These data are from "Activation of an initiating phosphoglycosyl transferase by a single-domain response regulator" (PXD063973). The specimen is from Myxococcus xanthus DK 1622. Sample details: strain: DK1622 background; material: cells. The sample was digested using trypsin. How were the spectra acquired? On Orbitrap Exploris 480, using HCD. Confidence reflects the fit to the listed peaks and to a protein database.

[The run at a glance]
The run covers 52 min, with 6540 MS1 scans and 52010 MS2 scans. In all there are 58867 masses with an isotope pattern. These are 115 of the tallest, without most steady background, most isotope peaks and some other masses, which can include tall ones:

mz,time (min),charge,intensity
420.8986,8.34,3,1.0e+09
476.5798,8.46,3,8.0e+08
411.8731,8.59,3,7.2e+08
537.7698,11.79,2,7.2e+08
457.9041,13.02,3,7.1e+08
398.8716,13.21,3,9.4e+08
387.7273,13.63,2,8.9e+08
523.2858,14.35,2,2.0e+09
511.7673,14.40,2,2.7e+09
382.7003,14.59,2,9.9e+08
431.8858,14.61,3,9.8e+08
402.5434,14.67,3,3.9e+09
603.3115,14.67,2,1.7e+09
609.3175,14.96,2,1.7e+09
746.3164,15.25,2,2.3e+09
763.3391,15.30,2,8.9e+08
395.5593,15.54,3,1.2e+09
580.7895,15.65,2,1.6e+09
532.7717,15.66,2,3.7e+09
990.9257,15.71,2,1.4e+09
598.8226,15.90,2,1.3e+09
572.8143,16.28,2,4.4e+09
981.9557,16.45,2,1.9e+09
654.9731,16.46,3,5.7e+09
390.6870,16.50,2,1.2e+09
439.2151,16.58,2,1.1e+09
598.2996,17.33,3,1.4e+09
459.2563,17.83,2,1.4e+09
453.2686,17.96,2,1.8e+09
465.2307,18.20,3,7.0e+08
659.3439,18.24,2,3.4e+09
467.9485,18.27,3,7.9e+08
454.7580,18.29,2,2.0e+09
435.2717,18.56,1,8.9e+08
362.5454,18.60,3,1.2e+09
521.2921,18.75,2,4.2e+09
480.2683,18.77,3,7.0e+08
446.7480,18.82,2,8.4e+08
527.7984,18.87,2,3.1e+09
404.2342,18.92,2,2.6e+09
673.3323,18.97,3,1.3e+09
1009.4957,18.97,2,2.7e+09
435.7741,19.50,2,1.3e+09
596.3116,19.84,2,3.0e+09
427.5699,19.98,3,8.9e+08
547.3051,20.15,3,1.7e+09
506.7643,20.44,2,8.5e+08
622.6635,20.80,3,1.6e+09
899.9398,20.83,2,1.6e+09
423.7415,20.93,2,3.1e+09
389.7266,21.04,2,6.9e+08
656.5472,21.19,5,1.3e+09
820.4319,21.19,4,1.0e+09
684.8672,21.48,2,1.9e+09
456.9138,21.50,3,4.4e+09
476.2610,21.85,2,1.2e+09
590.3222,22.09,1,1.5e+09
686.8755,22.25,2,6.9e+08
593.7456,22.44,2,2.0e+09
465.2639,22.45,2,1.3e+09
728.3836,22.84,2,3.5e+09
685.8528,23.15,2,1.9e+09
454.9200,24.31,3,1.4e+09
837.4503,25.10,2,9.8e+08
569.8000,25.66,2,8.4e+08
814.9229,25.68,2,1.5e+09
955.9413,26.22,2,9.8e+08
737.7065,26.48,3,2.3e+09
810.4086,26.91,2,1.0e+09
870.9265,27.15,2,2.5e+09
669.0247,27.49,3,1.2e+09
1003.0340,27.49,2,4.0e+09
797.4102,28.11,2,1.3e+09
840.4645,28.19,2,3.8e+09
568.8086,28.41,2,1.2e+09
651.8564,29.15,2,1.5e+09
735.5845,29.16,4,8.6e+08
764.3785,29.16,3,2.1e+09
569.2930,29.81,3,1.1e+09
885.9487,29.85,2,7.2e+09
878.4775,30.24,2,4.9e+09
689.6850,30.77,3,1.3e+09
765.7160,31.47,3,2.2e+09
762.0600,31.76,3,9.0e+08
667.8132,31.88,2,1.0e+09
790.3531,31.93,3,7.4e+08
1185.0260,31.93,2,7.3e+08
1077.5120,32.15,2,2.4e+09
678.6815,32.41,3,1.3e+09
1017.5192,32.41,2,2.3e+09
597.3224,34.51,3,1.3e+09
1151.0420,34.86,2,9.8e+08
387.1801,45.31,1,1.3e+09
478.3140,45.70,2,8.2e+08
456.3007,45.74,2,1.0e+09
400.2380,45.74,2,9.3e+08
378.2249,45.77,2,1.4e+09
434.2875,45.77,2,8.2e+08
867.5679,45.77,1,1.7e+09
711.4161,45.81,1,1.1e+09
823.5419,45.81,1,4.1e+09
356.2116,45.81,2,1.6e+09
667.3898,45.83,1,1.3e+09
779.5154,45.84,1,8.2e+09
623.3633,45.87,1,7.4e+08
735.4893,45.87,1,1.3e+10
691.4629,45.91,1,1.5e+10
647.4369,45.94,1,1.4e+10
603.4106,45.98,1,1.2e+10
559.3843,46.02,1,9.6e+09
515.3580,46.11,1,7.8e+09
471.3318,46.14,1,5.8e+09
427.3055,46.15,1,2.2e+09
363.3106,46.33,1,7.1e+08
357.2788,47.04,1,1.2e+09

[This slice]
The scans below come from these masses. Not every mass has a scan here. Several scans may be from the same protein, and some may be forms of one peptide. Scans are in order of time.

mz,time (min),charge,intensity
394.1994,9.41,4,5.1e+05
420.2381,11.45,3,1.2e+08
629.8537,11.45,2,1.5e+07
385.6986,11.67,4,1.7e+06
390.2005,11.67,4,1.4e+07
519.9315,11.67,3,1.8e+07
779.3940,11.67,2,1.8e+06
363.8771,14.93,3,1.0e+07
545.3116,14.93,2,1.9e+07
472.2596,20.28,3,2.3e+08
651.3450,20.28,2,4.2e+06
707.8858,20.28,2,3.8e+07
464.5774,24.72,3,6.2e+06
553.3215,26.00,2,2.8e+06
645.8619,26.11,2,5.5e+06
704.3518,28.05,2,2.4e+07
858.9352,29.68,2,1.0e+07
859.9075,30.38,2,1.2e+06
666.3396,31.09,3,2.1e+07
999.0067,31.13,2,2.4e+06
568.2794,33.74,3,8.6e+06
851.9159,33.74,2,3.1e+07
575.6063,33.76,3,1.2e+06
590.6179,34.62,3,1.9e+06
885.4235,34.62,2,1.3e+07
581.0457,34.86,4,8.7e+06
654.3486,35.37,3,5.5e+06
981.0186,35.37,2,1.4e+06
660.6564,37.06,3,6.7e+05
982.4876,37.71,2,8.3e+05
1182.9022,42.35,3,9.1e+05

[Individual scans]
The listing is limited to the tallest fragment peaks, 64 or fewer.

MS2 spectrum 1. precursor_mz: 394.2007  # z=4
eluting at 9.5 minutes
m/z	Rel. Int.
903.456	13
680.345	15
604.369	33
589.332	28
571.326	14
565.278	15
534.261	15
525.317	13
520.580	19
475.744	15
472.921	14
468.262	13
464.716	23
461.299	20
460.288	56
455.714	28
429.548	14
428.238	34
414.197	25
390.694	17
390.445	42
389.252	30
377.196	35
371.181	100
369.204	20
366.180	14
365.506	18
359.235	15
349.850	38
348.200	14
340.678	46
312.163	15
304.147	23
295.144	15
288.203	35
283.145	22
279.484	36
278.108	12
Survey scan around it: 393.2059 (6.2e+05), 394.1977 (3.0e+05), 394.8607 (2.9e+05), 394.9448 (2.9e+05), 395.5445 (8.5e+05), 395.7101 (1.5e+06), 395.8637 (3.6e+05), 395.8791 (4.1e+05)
Candidate: VRHDTAM[+15.9949]TGEATLR (prob. 0.99)
Protein: Lon protease 2 (lon2, P36774)
Marked peaks: y2 (288.203) | b6++ (340.678) | y3 (389.252) | b7++ (414.197) | b8-H2O++ (455.714) | y4 (460.288) | b8++ (464.716) | y5-H2O (571.326) | y5 (589.332) | b6 (680.345)

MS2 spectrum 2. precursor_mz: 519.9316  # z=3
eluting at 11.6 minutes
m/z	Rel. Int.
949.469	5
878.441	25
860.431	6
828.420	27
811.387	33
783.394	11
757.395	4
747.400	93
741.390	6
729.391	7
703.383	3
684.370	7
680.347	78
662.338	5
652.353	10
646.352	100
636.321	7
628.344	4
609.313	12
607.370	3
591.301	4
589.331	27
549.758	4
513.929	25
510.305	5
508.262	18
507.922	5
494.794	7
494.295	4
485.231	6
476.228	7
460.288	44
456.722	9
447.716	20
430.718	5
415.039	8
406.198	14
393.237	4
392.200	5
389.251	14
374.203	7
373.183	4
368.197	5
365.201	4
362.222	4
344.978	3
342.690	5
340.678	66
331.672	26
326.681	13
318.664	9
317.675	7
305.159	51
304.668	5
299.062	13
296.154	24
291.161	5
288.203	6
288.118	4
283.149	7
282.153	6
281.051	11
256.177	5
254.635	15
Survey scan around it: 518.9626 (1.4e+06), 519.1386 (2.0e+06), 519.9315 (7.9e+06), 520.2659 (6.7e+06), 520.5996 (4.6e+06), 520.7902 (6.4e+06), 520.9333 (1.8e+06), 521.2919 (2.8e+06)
Relative to scan 1, the neutral mass is about 16.00 Da lighter. The peaks in common include scan 1's b6, b6++, y2, y3, y4 and y5. Shifted by that mass, divided by the ion's charge: that scan's b7++ to 406.198, b8++ to 456.722.
Candidate: VRHDTAMTGEATLR (prob. 0.99)
Protein: Lon protease 2 (lon2, P36774)
Marked peaks: b4++ (254.635) | b2 (256.177) | internal-DTA (288.118) | y2 (288.203) | b5-H2O++ (296.154) | b5++ (305.159) | b6-H2O++ (331.672) | b6++ (340.678) | y7-H2O++ (365.201) | y7++ (374.203) | y3 (389.251) | b3 (393.237) | b7++ (406.198) | y8-H2O++ (430.718) | b8-H2O++ (447.716) | b8++ (456.722) | y4 (460.288) | b9-H2O++ (476.228) | b9++ (485.231) | b4 (508.262) | precursor-H2O+++ (513.929) | b10++ (549.758) | y5 (589.331) | b5-H2O (591.301) | b5 (609.313) | y6-H2O (628.344) | y6 (646.352) | a6 (652.353) | b6-H2O (662.338) | b6 (680.347) | y7-H2O (729.391) | y7 (747.400) | a7 (783.394) | b7 (811.387) | y8-H2O (860.431) | y8 (878.441) | y9 (949.469)

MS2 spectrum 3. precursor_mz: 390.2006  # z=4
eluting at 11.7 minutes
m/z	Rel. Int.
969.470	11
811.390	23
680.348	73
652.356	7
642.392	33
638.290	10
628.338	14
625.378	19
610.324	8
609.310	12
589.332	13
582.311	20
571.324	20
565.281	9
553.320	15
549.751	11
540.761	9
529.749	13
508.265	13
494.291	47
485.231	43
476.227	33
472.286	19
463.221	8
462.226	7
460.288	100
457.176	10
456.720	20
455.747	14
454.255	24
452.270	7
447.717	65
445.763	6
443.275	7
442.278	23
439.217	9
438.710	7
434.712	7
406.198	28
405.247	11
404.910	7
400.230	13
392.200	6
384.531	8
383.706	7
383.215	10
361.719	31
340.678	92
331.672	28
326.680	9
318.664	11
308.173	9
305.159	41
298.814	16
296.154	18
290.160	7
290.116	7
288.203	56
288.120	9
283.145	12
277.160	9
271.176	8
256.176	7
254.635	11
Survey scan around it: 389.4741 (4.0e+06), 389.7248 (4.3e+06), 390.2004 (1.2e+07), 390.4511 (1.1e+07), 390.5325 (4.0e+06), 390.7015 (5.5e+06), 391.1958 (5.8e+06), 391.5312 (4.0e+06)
The same neutral mass as scan 2, at another charge and at about the same time. Shared peaks include scan 2's b7, b7++, b8++, b9++, b10++, y2, y4 and y5.
Candidate: VRHDTAMTGEATLR (prob. 0.99)
Protein: Lon protease 2 (lon2, P36774)
Marked peaks: b4++ (254.635) | b2 (256.176) | y2-NH3 (271.176) | internal-DTA (288.120) | y2 (288.203) | internal-MTG (290.116) | b5-H2O++ (296.154) | b5++ (305.159) | b6-H2O++ (331.672) | b6++ (340.678) | b7++ (406.198) | y4-H2O (442.278) | b8-H2O++ (447.717) | b8++ (456.720) | y4 (460.288) | b9-H2O++ (476.227) | b9++ (485.231) | b4 (508.265) | b10++ (549.751) | y5-H2O (571.324) | y5 (589.332) | b5 (609.310) | y6-H2O (628.338) | a6 (652.356) | b6 (680.348) | b7 (811.390) | b9 (969.470)

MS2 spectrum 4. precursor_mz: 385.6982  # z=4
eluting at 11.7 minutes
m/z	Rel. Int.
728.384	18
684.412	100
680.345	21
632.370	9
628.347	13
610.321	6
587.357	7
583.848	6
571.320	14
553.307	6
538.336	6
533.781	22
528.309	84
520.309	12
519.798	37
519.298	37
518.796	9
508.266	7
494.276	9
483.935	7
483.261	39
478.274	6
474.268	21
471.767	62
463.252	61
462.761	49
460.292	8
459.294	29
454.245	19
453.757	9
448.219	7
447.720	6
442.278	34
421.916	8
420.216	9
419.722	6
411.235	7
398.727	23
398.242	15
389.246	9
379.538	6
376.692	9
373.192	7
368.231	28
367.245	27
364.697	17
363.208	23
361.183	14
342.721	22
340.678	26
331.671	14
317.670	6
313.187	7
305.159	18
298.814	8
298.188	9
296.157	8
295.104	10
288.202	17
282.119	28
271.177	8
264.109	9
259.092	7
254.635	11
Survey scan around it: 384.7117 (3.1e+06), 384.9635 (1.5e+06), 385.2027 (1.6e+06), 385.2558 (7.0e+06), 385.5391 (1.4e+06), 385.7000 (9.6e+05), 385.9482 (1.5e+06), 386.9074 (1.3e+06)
Against scan 2, this peptide measures about 18.01 Da lighter. Recurring here: that scan's b4, b4++, b5++, b6, b6++, y2, y3 and y4. Moved by the same mass: scan 2's y5 to 571.320, y6 to 628.347.
Candidate: VRHDTAMTGE[-18.0106]ATLR (prob. 0.60) or VRHDTAMTGEAT[-18.0106]LR (prob. 0.25)
Localization is not certain.
Protein: Lon protease 2 (lon2, P36774)
Marked peaks for the leading candidate: b4++ (254.635) | y2-NH3 (271.177) | y2 (288.202) | b5-H2O++ (296.157) | b5++ (305.159) | b6-H2O++ (331.671) | b6++ (340.678) | y3 (389.246) | y4-H2O (442.278) | b8-H2O++ (447.720) | y4 (460.292) | b4 (508.266) | y5-H2O (553.307) | y5 (571.320) | y6-H2O (610.321) | y6 (628.347) | b6 (680.345)

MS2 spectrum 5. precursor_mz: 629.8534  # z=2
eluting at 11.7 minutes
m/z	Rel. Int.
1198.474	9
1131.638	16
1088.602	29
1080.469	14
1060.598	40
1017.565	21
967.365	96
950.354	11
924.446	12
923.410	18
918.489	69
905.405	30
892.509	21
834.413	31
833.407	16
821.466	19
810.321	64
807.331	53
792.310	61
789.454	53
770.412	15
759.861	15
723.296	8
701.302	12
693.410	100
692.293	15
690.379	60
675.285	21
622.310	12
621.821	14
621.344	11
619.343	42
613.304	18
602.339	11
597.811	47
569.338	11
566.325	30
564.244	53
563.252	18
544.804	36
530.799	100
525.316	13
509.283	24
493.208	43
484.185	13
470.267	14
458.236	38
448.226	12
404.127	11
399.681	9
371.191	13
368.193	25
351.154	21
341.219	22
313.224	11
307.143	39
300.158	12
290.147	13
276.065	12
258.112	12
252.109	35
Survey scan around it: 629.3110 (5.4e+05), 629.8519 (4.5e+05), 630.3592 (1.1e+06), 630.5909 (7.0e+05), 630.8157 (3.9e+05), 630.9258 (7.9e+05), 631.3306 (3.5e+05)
Candidate: AVAVEVAGGKTEK (prob. 0.99)
Protein: Lon protease 2 (lon2, P36774)
Marked peaks: internal-AVE (300.158) | a4 (313.224) | b4 (341.219) | b5 (470.267) | y10++ (509.283) | y11++ (544.804) | b6 (569.338) | y6 (619.343) | precursor-NH3++ (621.344) | y7 (690.379) | y8 (789.454) | y9 (918.489) | y10 (1017.565) | y11 (1088.602)

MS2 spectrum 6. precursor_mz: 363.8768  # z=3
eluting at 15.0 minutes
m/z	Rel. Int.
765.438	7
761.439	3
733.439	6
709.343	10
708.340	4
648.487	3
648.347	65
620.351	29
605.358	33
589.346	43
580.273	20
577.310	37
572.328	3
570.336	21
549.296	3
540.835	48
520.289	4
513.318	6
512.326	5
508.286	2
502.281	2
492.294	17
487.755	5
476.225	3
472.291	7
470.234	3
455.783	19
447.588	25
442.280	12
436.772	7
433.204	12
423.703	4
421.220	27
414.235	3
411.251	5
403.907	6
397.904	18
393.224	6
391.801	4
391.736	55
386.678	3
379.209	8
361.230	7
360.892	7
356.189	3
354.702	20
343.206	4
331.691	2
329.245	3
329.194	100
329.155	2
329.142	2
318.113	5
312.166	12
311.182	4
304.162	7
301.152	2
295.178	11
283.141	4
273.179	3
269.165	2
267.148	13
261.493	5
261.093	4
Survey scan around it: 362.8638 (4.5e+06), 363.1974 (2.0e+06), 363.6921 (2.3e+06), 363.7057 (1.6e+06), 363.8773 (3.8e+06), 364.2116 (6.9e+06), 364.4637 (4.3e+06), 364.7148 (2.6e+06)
Candidate: RTYVGALPGR (prob. 0.99)
Protein: Lon protease 2 (lon2, P36774)
Marked peaks: y3-H2O (311.182) | y3-NH3 (312.166) | y3 (329.194) | a3 (393.224) | b3 (421.220) | y4 (442.280) | a4 (492.294) | b4-H2O (502.281) | y5 (513.318) | b4 (520.289) | y6 (570.336) | b5 (577.310) | a6 (620.351) | b6 (648.347) | a7 (733.439) | b7 (761.439)

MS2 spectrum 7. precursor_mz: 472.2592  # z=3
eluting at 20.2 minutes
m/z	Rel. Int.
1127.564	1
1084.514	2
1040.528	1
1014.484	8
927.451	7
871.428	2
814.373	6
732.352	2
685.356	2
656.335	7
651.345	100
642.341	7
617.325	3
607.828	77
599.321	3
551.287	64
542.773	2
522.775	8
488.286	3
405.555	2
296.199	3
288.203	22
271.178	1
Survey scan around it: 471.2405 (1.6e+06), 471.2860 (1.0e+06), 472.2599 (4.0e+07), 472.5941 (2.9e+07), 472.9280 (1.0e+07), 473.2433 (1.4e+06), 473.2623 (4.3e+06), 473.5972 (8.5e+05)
Candidate: LSLGGVRDEAEIR (prob. 0.99)
Protein: Lon protease 2 (lon2, P36774) (or a close relative)
Marked peaks: y2-NH3 (271.178) | y2 (288.203) | b3-H2O (296.199) | y11+++ (405.555) | y4 (488.286) | y9++ (522.775) | y10-NH3++ (542.773) | y10++ (551.287) | y5-H2O (599.321) | y11++ (607.828) | y5 (617.325) | y12-H2O++ (642.341) | y12++ (651.345) | y6 (732.352) | y7-NH3 (871.428) | b11 (1127.564)

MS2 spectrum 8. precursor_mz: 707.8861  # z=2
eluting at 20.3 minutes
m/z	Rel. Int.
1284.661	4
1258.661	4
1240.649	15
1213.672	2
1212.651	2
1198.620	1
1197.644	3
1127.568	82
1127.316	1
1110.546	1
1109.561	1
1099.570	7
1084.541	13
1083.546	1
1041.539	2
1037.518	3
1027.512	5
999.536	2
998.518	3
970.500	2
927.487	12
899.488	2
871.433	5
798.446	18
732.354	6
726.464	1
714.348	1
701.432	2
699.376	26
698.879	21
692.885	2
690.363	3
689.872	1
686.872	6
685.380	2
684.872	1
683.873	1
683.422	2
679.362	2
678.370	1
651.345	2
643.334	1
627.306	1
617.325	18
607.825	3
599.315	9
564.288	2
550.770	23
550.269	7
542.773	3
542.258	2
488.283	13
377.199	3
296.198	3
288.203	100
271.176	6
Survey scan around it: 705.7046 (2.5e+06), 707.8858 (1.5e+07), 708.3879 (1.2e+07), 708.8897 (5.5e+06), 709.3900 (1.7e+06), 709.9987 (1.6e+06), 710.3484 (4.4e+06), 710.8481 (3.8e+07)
Same neutral mass as scan 7, at another charge and at about the same time. Shared peaks include that scan's b11, y2, y4, y5, y6, y11++ and y12++.
Candidate: LSLGGVRDEAEIR (prob. 0.99)
Protein: Lon protease 2 (lon2, P36774) (or a close relative)
Marked peaks: y2-NH3 (271.176) | y2 (288.203) | b3-H2O (296.198) | y4 (488.283) | y10-NH3++ (542.773) | b11++ (564.288) | y5-H2O (599.315) | y11++ (607.825) | y5 (617.325) | y12++ (651.345) | b7 (683.422) | precursor-H2O++ (698.879) | precursor-NH3++ (699.376) | y6-H2O (714.348) | y6 (732.354) | b8 (798.446) | y7-NH3 (871.433) | a9 (899.488) | b9 (927.487) | y8-NH3 (970.500) | b10 (998.518) | y9-NH3 (1027.512) | y10-H2O (1083.546) | y10-NH3 (1084.541) | a11 (1099.570) | b11-H2O (1109.561) | b11-NH3 (1110.546) | b11 (1127.568) | a12 (1212.651) | b12 (1240.649) | y12-NH3 (1284.661)

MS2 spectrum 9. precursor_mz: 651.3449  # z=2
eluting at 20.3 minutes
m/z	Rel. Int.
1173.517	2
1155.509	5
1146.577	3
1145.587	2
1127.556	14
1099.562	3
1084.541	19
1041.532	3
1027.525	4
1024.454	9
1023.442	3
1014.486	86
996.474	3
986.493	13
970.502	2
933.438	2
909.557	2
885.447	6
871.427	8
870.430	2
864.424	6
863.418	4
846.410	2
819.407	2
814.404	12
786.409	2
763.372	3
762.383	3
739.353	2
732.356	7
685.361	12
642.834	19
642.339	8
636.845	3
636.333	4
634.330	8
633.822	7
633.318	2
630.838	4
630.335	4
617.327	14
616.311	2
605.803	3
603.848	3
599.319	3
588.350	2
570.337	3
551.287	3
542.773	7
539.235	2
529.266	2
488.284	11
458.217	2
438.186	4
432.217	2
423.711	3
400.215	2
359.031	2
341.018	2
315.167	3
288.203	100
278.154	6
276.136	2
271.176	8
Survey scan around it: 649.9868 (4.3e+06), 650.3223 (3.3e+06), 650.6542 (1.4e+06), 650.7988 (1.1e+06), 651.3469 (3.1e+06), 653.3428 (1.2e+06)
Against scan 7, the neutral mass is about 113.08 Da lighter. The two peak together, so the shorter may have broken off the longer in the ion source. The peaks in common include that scan's y2, y4, y5, y6 and y10++. Shifted by that mass: scan 7's b11 to 1014.486 (b10 here).
Candidate: SLGGVRDEAEIR (prob. 0.99)
Protein: Lon protease 2 (lon2, P36774) (or a close relative)
Marked peaks: y2-NH3 (271.176) | y2 (288.203) | b4 (315.167) | y3-NH3 (400.215) | y4 (488.284) | y10-NH3++ (542.773) | y10++ (551.287) | b6 (570.337) | y5-H2O (599.319) | y5 (617.327) | precursor-H2O++ (642.339) | precursor-NH3++ (642.834) | b7 (685.361) | y6 (732.356) | a8 (786.409) | b8 (814.404) | y7-NH3 (871.427) | b9 (885.447) | y8-NH3 (970.502) | a10 (986.493) | b10-H2O (996.474) | b10 (1014.486) | y9-NH3 (1027.525) | y10-NH3 (1084.541)

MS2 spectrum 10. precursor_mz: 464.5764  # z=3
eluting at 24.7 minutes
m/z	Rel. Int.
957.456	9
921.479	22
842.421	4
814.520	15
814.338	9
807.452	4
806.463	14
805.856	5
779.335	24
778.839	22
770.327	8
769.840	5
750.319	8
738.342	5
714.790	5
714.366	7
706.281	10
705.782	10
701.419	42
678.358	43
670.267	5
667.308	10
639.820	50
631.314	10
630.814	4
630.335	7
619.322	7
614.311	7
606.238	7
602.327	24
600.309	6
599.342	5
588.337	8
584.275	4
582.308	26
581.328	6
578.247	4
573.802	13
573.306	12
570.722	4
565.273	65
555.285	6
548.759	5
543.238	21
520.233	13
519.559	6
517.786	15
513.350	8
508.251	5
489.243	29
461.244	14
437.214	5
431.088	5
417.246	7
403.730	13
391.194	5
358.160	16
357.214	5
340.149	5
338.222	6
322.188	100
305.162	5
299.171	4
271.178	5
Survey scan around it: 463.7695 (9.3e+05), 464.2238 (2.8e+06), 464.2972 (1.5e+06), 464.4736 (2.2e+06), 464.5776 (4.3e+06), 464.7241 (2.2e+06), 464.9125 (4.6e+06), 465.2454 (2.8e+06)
Candidate: LDEIDKLGADFR (prob. 0.99)
Protein: Lon protease 2 (lon2, P36774)
Marked peaks: y2-NH3 (305.162) | y2 (322.188) | b3-H2O (340.149) | internal-IDK (357.214) | b3 (358.160) | y7++ (403.730) | y3 (437.214) | y8++ (461.244) | y4 (508.251) | y9++ (517.786) | y5 (565.273) | y10-H2O++ (573.306) | y10-H2O++ M+1 (573.802) | y10++ (582.308) | y11-H2O++ (630.814) | y11++ (639.820) | y6 (678.358) | b6 (714.366) | y8 (921.479)

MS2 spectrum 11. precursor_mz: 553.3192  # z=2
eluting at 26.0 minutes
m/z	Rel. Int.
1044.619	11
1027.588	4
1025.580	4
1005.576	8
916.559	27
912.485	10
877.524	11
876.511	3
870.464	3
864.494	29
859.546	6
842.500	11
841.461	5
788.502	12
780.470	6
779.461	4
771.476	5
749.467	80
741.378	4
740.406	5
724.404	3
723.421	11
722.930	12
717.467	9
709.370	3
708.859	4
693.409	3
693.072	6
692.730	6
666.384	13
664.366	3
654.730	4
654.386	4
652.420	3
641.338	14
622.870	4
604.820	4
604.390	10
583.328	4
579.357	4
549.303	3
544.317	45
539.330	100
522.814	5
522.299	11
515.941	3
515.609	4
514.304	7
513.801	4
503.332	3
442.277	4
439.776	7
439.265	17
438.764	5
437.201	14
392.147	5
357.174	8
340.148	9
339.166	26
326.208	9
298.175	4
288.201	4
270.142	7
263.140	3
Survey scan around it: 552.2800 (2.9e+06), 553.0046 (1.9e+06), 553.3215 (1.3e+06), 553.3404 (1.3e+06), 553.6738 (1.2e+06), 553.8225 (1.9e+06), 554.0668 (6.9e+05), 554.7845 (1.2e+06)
Candidate: QLDPIPGPLR (prob. 0.99)
Protein: Lon protease 2 (lon2, P36774)
Marked peaks: y2 (288.201) | b3-H2O (339.166) | b3-NH3 (340.148) | b3 (357.174) | b4-NH3 (437.201) | y4 (442.277) | y5-NH3 (522.299) | y5 (539.330) | precursor-H2O++ (544.317) | b5-H2O (549.303) | y6 (652.420) | b6 (664.366) | y7 (749.467) | y8 (864.494)

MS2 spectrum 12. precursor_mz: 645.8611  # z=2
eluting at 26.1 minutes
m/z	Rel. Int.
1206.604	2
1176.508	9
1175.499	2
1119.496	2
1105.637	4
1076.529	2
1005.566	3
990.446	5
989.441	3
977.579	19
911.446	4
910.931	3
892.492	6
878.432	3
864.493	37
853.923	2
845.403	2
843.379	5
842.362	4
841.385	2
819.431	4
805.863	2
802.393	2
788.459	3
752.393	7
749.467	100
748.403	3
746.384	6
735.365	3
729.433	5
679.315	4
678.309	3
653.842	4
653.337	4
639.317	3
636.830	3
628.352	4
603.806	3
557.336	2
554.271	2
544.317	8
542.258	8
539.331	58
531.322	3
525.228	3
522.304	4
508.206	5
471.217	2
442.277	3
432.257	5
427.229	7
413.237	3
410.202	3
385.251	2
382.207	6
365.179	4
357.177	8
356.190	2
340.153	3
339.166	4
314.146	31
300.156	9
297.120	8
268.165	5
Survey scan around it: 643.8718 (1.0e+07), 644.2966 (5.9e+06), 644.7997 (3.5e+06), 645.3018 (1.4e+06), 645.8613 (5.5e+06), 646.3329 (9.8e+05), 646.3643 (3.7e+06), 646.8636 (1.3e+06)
Relative to scan 11, the neutral mass is about 185.08 Da heavier. The peaks in common include scan 11's y4, y5, y7 and y8. Moved by the same mass: that scan's b3 to 542.258 (b5 here).
Candidate: ANQLDPIPGPLR (prob. 0.99)
Protein: Lon protease 2 (lon2, P36774)
Marked peaks: internal-IPG (268.165) | b3-NH3 (297.120) | b3 (314.146) | internal-QLD (357.177) | b4-NH3 (410.202) | b4 (427.229) | y4 (442.277) | internal-NQLD (471.217) | y5-NH3 (522.304) | b5-NH3 (525.228) | y5 (539.331) | b5 (542.258) | y10-H2O++ (544.317) | b7-NH3 (735.365) | y7 (749.467) | b7 (752.393) | y8 (864.493) | y9 (977.579) | y10 (1105.637)

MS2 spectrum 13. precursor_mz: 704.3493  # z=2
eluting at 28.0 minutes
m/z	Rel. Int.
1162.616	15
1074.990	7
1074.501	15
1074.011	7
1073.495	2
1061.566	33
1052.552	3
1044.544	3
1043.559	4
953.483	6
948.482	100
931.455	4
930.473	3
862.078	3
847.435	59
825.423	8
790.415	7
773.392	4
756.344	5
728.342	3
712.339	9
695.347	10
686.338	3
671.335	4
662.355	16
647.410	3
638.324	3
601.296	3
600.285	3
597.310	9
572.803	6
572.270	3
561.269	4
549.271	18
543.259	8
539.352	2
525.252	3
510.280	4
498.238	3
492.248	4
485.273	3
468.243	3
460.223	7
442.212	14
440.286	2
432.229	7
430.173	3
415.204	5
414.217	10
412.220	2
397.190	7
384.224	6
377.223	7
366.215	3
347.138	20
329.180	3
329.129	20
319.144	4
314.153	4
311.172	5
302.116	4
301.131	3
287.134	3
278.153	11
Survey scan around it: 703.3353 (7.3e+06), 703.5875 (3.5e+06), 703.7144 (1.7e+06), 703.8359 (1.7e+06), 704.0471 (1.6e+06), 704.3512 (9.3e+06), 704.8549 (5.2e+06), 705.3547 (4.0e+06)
Candidate: GGMTLTGQLGDVMK (prob. 0.99)
Protein: Lon protease 2 (lon2, P36774)
Marked peaks: y2 (278.153) | internal-TGQ (287.134) | a4 (319.144) | b4-H2O (329.129) | b4 (347.138) | y3 (377.223) | a5 (432.229) | b5-H2O (442.212) | b5 (460.223) | y4 (492.248) | b6-H2O (543.259) | y5 (549.271) | b6 (561.269) | y11-H2O++ (572.803) | b7-H2O (600.285) | y12-H2O++ (638.324) | y6 (662.355) | precursor-H2O++ (695.347) | b8-H2O (728.342) | y7-NH3 (773.392) | y7 (790.415) | y8 (847.435) | y9-H2O (930.473) | y9-NH3 (931.455) | y9 (948.482) | y10-H2O (1043.559) | y10-NH3 (1044.544) | y10 (1061.566) | y11 (1162.616)
Further peaks fit a co-eluting peptide: QGWFVKPTLVQLDSPTHR, 3+, precursor 703.71. Ions: y4 (510.280) | y5 (597.310) | y6 (712.339) | y7 (825.423) | y8 (953.483) | y9 (1052.552)

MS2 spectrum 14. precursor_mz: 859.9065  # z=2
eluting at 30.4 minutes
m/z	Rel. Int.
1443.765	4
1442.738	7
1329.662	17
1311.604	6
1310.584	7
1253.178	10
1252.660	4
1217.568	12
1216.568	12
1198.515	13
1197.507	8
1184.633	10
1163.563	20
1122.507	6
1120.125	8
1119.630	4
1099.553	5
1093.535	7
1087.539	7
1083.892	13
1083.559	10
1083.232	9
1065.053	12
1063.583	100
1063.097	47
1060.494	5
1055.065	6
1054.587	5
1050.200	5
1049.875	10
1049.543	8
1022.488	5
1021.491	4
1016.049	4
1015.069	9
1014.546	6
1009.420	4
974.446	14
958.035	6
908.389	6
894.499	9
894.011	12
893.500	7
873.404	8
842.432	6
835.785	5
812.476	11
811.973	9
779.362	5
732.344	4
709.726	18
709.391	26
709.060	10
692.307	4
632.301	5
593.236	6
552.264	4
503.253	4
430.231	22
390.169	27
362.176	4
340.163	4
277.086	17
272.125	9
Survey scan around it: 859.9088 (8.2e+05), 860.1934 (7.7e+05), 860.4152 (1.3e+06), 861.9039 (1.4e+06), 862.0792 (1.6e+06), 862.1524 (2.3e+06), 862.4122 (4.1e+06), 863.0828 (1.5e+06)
Candidate: M[+15.9949]EIIELTGYTFEEK (prob. 0.90)
Protein: Lon protease 2 (lon2, P36774)
Marked peaks: b2 (277.086) | a3 (362.176) | b3 (390.169) | b4 (503.253) | y4 (552.264) | b5 (632.301) | y7 (873.404) | y8 (974.446) | y9 (1087.539) | y10 (1216.568) | y10 M+1 (1217.568) | y11 (1329.662) | y12 (1442.738)

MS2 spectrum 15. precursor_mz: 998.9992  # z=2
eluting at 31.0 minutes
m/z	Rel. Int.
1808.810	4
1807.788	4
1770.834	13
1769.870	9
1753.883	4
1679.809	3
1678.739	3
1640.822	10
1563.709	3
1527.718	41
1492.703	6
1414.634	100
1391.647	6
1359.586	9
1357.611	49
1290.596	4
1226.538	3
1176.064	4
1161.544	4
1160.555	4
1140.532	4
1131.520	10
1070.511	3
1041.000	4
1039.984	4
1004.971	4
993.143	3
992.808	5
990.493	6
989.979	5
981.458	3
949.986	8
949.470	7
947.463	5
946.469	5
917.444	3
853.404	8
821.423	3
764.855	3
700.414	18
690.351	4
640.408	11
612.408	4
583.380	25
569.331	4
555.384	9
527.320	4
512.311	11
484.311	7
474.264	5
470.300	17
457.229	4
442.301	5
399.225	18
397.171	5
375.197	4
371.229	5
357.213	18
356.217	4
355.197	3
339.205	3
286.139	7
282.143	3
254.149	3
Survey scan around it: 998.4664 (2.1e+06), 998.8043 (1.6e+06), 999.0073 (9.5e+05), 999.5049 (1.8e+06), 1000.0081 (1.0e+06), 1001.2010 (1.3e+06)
Candidate: VKEILGPEMFYSEVAER (prob. 0.90)
Protein: Lon protease 2 (lon2, P36774)
Marked peaks: b3-H2O (339.205) | internal-EIL (356.217) | b3 (357.213) | internal-KEI (371.229) | y3 (375.197) | a4 (442.301) | b4 (470.300) | y4 (474.264) | internal-KEIL (484.311) | a5 (555.384) | b5 (583.380) | a6 (612.408) | b6 (640.408) | y6 (690.351) | y7 (853.404) | y16++ (949.470) | precursor-NH3++ (990.493) | y9 (1131.520) | y11 (1357.611) | y12 (1414.634) | y13 (1527.718) | y14 (1640.822) | y15 (1769.870)

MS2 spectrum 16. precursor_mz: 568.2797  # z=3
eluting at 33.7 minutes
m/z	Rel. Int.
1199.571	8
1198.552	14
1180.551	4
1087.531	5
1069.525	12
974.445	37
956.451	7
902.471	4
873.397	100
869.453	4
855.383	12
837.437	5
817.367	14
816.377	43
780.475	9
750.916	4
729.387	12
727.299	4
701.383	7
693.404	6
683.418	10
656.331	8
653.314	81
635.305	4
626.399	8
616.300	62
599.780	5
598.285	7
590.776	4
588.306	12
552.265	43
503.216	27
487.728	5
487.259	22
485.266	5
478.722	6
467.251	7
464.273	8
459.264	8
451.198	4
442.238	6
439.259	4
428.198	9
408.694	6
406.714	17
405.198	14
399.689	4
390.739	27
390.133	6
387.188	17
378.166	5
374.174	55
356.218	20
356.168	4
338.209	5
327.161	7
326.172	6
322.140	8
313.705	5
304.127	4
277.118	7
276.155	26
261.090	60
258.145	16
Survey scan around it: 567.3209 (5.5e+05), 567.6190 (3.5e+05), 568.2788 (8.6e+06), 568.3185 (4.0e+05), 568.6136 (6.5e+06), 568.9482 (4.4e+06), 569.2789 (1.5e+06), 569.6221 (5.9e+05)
Against scan 14, this peptide measures about 15.98 Da lighter. Shared peaks include that scan's y4, y7, y8 and y9.
Candidate: MEIIELTGYTFEEK (prob. 0.99)
Protein: Lon protease 2 (lon2, P36774)
Marked peaks: y2-H2O (258.145) | b2 (261.090) | y2 (276.155) | internal-FE (277.118) | internal-TGY-H2O (304.127) | internal-TGY (322.140) | y5++ (327.161) | internal-EII-H2O (338.209) | b3-H2O (356.168) | internal-EII (356.218) | b3 (374.174) | internal-TFE (378.166) | y3-H2O (387.188) | y6-H2O++ (399.689) | y3 (405.198) | y6++ (408.694) | y7-H2O++ (428.198) | a4 (459.264) | y8-H2O++ (478.722) | b4 (487.259) | y8++ (487.728) | y4 (552.265) | a5 (588.306) | b5-H2O (598.285) | y10-H2O++ (599.780) | b5 (616.300) | y5-H2O (635.305) | y5 (653.314) | y11-H2O++ (656.331) | b6 (729.387) | y6 (816.377) | y7-H2O (855.383) | y7 (873.397) | y8 (974.445) | y9-H2O (1069.525) | y9 (1087.531) | y10-H2O (1198.552)

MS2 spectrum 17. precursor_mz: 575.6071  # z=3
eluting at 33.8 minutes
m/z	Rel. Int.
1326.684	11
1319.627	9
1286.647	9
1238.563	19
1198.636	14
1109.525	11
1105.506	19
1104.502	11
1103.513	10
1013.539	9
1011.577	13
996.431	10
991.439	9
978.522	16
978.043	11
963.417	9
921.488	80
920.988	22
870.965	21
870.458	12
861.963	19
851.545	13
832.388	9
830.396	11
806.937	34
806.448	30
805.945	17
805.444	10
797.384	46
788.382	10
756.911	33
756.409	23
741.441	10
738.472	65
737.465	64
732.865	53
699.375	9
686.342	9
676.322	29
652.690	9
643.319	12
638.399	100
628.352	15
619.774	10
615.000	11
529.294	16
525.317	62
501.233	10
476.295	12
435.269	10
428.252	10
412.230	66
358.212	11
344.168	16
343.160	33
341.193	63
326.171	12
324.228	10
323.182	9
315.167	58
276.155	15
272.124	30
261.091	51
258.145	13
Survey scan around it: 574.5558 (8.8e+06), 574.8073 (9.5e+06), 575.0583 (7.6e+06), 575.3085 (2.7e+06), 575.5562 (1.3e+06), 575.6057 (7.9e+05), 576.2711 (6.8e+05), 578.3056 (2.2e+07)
Compared with scan 16, the neutral mass is about 21.98 Da heavier. The peaks in common include scan 16's b2 and y2. Shifted by that mass: scan 16's y8 to 996.431, y9 to 1109.525.
Candidate: MEIIELTGYTFEEK with a sodium ion in place of a proton (+21.982 Da) (unlocalised) (prob. 0.90)
Protein: Lon protease 2 (lon2, P36774)
Marked peaks: y2-H2O (258.145) | b2 (261.091) | y2 (276.155) | y10++ (619.774) | y11++ (676.322) | y12++ (732.865) | y13-H2O++ (788.382) | y13++ (797.384) | y8 (996.431) | y9 (1109.525) | y10 (1238.563)

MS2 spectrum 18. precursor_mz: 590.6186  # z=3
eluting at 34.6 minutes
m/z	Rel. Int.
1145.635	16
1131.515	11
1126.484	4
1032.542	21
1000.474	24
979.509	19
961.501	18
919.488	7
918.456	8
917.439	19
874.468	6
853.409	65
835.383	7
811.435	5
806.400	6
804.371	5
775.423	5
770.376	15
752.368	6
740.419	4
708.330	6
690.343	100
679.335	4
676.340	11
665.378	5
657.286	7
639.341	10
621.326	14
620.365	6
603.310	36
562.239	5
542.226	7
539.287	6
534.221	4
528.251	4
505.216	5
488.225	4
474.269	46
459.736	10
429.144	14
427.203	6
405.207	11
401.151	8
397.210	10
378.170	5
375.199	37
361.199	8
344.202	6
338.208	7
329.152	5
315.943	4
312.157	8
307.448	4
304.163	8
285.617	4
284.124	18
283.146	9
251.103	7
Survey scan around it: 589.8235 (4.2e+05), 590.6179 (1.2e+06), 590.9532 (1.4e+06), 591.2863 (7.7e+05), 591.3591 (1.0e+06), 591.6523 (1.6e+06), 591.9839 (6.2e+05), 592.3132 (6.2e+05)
Relative to scan 15, this peptide measures about 227.15 Da lighter. Shared peaks include scan 15's y3, y4, y6, y7 and y9.
Candidate: EILGPEMFYSEVAER (prob. 0.99)
Protein: Lon protease 2 (lon2, P36774)
Marked peaks: internal-YS (251.103) | internal-GPE (284.124) | y2 (304.163) | b3-H2O (338.208) | y3 (375.199) | internal-LGPE (397.210) | y7++ (427.203) | y4 (474.269) | internal-PEMF (505.216) | y5 (603.310) | b6-H2O (621.326) | b6 (639.341) | y6 (690.343) | b7-H2O (752.368) | b7 (770.376) | y7 (853.409) | b8 (917.439) | y8 (1000.474) | y9 (1131.515)

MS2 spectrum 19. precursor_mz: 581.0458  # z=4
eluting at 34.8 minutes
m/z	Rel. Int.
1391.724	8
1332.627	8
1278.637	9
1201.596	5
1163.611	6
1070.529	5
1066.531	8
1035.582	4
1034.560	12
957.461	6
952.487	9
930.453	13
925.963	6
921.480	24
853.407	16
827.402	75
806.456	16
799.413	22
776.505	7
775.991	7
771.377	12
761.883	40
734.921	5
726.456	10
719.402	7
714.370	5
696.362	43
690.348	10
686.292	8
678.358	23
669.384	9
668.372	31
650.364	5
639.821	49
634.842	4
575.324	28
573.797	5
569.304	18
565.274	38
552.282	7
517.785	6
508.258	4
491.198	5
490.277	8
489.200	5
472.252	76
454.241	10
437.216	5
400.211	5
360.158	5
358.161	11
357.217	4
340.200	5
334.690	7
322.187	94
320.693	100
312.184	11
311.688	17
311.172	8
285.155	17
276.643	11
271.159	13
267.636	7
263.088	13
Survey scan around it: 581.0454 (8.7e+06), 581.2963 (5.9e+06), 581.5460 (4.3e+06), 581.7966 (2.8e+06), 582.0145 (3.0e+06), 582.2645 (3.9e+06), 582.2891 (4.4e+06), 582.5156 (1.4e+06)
Relative to scan 10, the neutral mass is about 929.45 Da heavier. Recurring here: scan 10's y2, y3, y5, y6, y8, y9++ and y11++.
Candidate: AGTKNPVMMLDEIDKLGADFR (prob. 0.99)
Protein: Lon protease 2 (lon2, P36774)
Marked peaks: internal-MM (263.088) | b6-NH3++ (276.643) | b6++ (285.155) | internal-NPV (311.172) | y2 (322.187) | b7++ (334.690) | b4-H2O (340.200) | internal-LDE (358.161) | internal-MLD (360.158) | b8++ (400.211) | y3 (437.216) | b5-H2O (454.241) | b5 (472.252) | internal-MLDE (489.200) | internal-MMLD (491.198) | y9++ (517.785) | b6-NH3 (552.282) | y5 (565.274) | b6 (569.304) | y10-NH3++ (573.797) | y11++ (639.821) | b7-H2O (650.364) | b7 (668.372) | y6 (678.358) | y12++ (696.362) | y13++ (761.883) | b8 (799.413) | y7 (806.456) | y14++ (827.402) | y8 (921.480) | b9 (930.453) | y9 (1034.560) | y10 (1163.611) | y11 (1278.637) | y12 (1391.724)

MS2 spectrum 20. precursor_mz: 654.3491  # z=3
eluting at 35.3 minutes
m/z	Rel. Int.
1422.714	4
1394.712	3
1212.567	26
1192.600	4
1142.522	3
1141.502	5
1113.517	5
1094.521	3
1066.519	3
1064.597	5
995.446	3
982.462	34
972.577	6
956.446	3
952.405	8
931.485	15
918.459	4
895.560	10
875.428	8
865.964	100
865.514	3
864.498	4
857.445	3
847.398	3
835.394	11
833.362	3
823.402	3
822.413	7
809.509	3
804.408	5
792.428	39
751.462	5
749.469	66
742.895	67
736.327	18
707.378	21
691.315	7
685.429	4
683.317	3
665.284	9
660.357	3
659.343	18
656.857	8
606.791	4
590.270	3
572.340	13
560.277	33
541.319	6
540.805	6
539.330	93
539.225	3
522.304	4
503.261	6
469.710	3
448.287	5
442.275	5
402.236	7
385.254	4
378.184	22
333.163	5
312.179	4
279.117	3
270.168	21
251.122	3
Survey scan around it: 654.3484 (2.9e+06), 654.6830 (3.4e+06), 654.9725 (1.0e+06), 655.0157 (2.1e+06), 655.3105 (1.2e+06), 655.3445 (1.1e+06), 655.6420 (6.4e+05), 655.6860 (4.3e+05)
Relative to scan 12, the neutral mass is about 670.32 Da heavier. Recurring here: that scan's y4, y5 and y7. Moved by the same mass: scan 12's b5 to 1212.567 (b11 here), b7 to 1422.714 (b13 here).
Candidate: VMFVATANQLDPIPGPLR plus a sodium ion in place of a proton (+21.982 Da), site not determined (prob. 0.90)
Protein: Lon protease 2 (lon2, P36774)
Marked peaks: internal-MF-CO (251.122) | y5++ (270.168) | internal-MF (279.117) | b3 (378.184) | y3 (385.254) | y4 (442.275) | y5-NH3 (522.304) | y5 (539.330) | y12++ (656.857) | y13++ (707.378) | y14++ (742.895) | y7 (749.469) | y15++ (792.428) | y16-NH3++ (857.445) | y16++ (865.964) | y17++ (931.485) | b11 (1212.567) | a13 (1394.712) | b13 (1422.714)

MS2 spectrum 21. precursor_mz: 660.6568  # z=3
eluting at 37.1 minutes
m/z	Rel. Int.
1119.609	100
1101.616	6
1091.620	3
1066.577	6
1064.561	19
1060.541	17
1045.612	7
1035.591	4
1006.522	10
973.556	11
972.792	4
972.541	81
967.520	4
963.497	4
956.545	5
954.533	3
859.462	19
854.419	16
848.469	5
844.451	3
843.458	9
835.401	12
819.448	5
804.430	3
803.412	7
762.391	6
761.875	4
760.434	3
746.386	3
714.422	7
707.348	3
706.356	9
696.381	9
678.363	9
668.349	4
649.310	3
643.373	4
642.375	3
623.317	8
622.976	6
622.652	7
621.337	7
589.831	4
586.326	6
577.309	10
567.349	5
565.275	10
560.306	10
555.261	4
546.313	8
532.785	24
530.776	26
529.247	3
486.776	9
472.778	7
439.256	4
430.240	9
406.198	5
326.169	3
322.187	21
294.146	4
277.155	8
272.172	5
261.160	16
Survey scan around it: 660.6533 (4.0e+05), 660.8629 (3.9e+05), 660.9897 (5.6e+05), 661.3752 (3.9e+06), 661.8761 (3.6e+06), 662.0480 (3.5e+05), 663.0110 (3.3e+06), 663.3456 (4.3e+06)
Against scan 19, this peptide measures about 341.21 Da lighter. Recurring here: scan 19's y2, y5, y6 and y13++.
Candidate: NPVM[+15.9949]MLDEIDKLGADFR (prob. 0.60) or NPVMM[+15.9949]LDEIDKLGADFR (prob. 0.30)
Localization is not certain.
Protein: Lon protease 2 (lon2, P36774)
Marked peaks for the leading candidate: b3-NH3 (294.146) | y2 (322.187) | y5 (565.275) | y6 (678.363) | y13++ (761.875) | y14++ (835.401)

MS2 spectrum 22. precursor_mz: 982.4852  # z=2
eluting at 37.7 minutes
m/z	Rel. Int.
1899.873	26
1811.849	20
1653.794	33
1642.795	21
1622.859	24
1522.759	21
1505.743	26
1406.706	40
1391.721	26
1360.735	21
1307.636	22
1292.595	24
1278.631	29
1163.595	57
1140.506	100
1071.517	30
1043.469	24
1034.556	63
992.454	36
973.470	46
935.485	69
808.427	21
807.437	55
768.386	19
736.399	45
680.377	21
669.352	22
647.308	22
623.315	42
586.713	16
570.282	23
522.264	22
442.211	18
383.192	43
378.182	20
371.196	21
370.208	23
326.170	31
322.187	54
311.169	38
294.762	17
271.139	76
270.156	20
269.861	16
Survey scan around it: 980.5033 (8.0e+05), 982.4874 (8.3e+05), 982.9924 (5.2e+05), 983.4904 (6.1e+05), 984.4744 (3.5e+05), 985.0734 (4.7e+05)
Relative to scan 19, this peptide measures about 357.20 Da lighter. The peaks in common include that scan's y2, y9, y10, y11 and y12. Moved by the same mass: that scan's b7 to 311.169 (b3 here), b8 to 442.211 (b4 here).
Candidate: NPVMMLDEIDKLGADFR (prob. 0.99)
Protein: Lon protease 2 (lon2, P36774)
Marked peaks: b3 (311.169) | y2 (322.187) | b4 (442.211) | precursor-H2O++ (973.470) | y9 (1034.556) | b9 (1043.469) | b10-H2O (1140.506) | y10 (1163.595) | y11 (1278.631) | y12 (1391.721) | y13-NH3 (1505.743) | y13 (1522.759) | b15 (1642.795) | y14 (1653.794)

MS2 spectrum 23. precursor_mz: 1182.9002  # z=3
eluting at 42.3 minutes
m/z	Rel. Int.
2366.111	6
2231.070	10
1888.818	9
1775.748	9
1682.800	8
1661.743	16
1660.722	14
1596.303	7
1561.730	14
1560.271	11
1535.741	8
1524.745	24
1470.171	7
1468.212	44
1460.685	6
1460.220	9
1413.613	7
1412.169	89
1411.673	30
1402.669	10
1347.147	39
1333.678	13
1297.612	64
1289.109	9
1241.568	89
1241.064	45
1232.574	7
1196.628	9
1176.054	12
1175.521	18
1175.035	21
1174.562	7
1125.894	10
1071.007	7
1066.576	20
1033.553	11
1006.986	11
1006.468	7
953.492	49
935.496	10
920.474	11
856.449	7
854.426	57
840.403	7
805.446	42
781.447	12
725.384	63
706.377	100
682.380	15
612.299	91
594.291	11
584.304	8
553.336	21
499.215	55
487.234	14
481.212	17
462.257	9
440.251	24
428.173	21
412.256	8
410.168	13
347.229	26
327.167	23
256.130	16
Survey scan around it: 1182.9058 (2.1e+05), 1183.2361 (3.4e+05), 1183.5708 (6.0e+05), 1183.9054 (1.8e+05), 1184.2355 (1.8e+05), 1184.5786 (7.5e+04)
Candidate: GDPSAALLEVLDPEQNNTFSDHYLDVPFDLSK (prob. 0.99)
Protein: Lon protease 2 (lon2, P36774)
Marked peaks: internal-PSA (256.130) | internal-PSAA (327.167) | y3 (347.229) | b5-H2O (410.168) | b5 (428.173) | internal-PSAAL (440.251) | y4 (462.257) | b6-H2O (481.212) | b6 (499.215) | internal-PSAALL (553.336) | a7 (584.304) | b7-H2O (594.291) | b7 (612.299) | y6 (706.377) | b8 (725.384) | y7 (805.446) | b9 (854.426) | y8 (920.474) | b10-H2O (935.496) | b10 (953.492) | y17++ (1006.468) | y9 (1033.553) | b11 (1066.576) | y20-H2O++ (1174.562) | y20-NH3++ (1175.035) | b22++ (1176.054) | y10 (1196.628) | y21++ (1241.064) | y21++ M+1 (1241.568) | y22-NH3++ (1289.109) | y22++ (1297.612) | y11 (1333.678) | y23++ (1347.147) | y24-H2O++ (1402.669) | y24++ (1411.673) | b26-H2O++ (1412.169) | b27-H2O++ (1460.685) | y25++ (1468.212) | y26++ (1524.745) | b15 (1535.741) | y27++ (1560.271) | y14 (1682.800) | y20 (2366.111)

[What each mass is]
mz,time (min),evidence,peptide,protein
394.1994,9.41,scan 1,VRHDTAM[+15.9949]TGEATLR,lon2
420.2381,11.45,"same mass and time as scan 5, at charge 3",AVAVEVAGGKTEK,lon2
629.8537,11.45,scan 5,AVAVEVAGGKTEK,lon2
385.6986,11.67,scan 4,VRHDTAMTGE[-18.0106]ATLR (site uncertain),lon2
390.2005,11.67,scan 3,VRHDTAMTGEATLR,lon2
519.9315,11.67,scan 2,VRHDTAMTGEATLR,lon2
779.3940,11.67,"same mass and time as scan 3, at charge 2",VRHDTAMTGEATLR,lon2
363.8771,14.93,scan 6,RTYVGALPGR,lon2
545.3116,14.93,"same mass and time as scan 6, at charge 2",RTYVGALPGR,lon2
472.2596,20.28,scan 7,LSLGGVRDEAEIR,lon2 (or a close relative)
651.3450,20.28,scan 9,SLGGVRDEAEIR,lon2 (or a close relative)
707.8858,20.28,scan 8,LSLGGVRDEAEIR,lon2 (or a close relative)
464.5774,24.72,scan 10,LDEIDKLGADFR,lon2
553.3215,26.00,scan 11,QLDPIPGPLR,lon2
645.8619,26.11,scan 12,ANQLDPIPGPLR,lon2
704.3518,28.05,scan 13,GGMTLTGQLGDVMK,lon2
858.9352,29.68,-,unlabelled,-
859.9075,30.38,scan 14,M[+15.9949]EIIELTGYTFEEK,lon2
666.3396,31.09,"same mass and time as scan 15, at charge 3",VKEILGPEMFYSEVAER,lon2
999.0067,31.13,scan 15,VKEILGPEMFYSEVAER,lon2
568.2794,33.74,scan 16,MEIIELTGYTFEEK,lon2
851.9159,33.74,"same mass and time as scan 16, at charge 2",MEIIELTGYTFEEK,lon2
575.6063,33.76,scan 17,"MEIIELTGYTFEEK, carrying a sodium ion in place of a proton (+21.982 Da) at an undetermined site",lon2
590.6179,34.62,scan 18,EILGPEMFYSEVAER,lon2
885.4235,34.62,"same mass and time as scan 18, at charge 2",EILGPEMFYSEVAER,lon2
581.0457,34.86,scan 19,AGTKNPVMMLDEIDKLGADFR,lon2
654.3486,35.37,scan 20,"VMFVATANQLDPIPGPLR and a sodium ion in place of a proton (+21.982 Da), position not fixed by the fragments",lon2
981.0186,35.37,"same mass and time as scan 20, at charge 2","VMFVATANQLDPIPGPLR, carrying a sodium ion in place of a proton (+21.982 Da) at an undetermined site",lon2
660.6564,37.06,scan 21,NPVM[+15.9949]MLDEIDKLGADFR (site uncertain),lon2
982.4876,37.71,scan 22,NPVMMLDEIDKLGADFR,lon2
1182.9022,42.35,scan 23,GDPSAALLEVLDPEQNNTFSDHYLDVPFDLSK,lon2

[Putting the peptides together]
- Scans 1, 2, 3, 4, 5, 6, 7, 8, 9, 10, 11, 12, 13, 14, 15, 16, 17, 18, 19, 20, 21, 22 and 23: 16 peptides of Lon protease 2 (lon2, P36774). These scans cover residues 403-415, 419-428, 436-506, 509-522, 578-590, 598-614, 645-658 and 720-733 of its 827 residues. 2 of the peptides could also come from a close relative.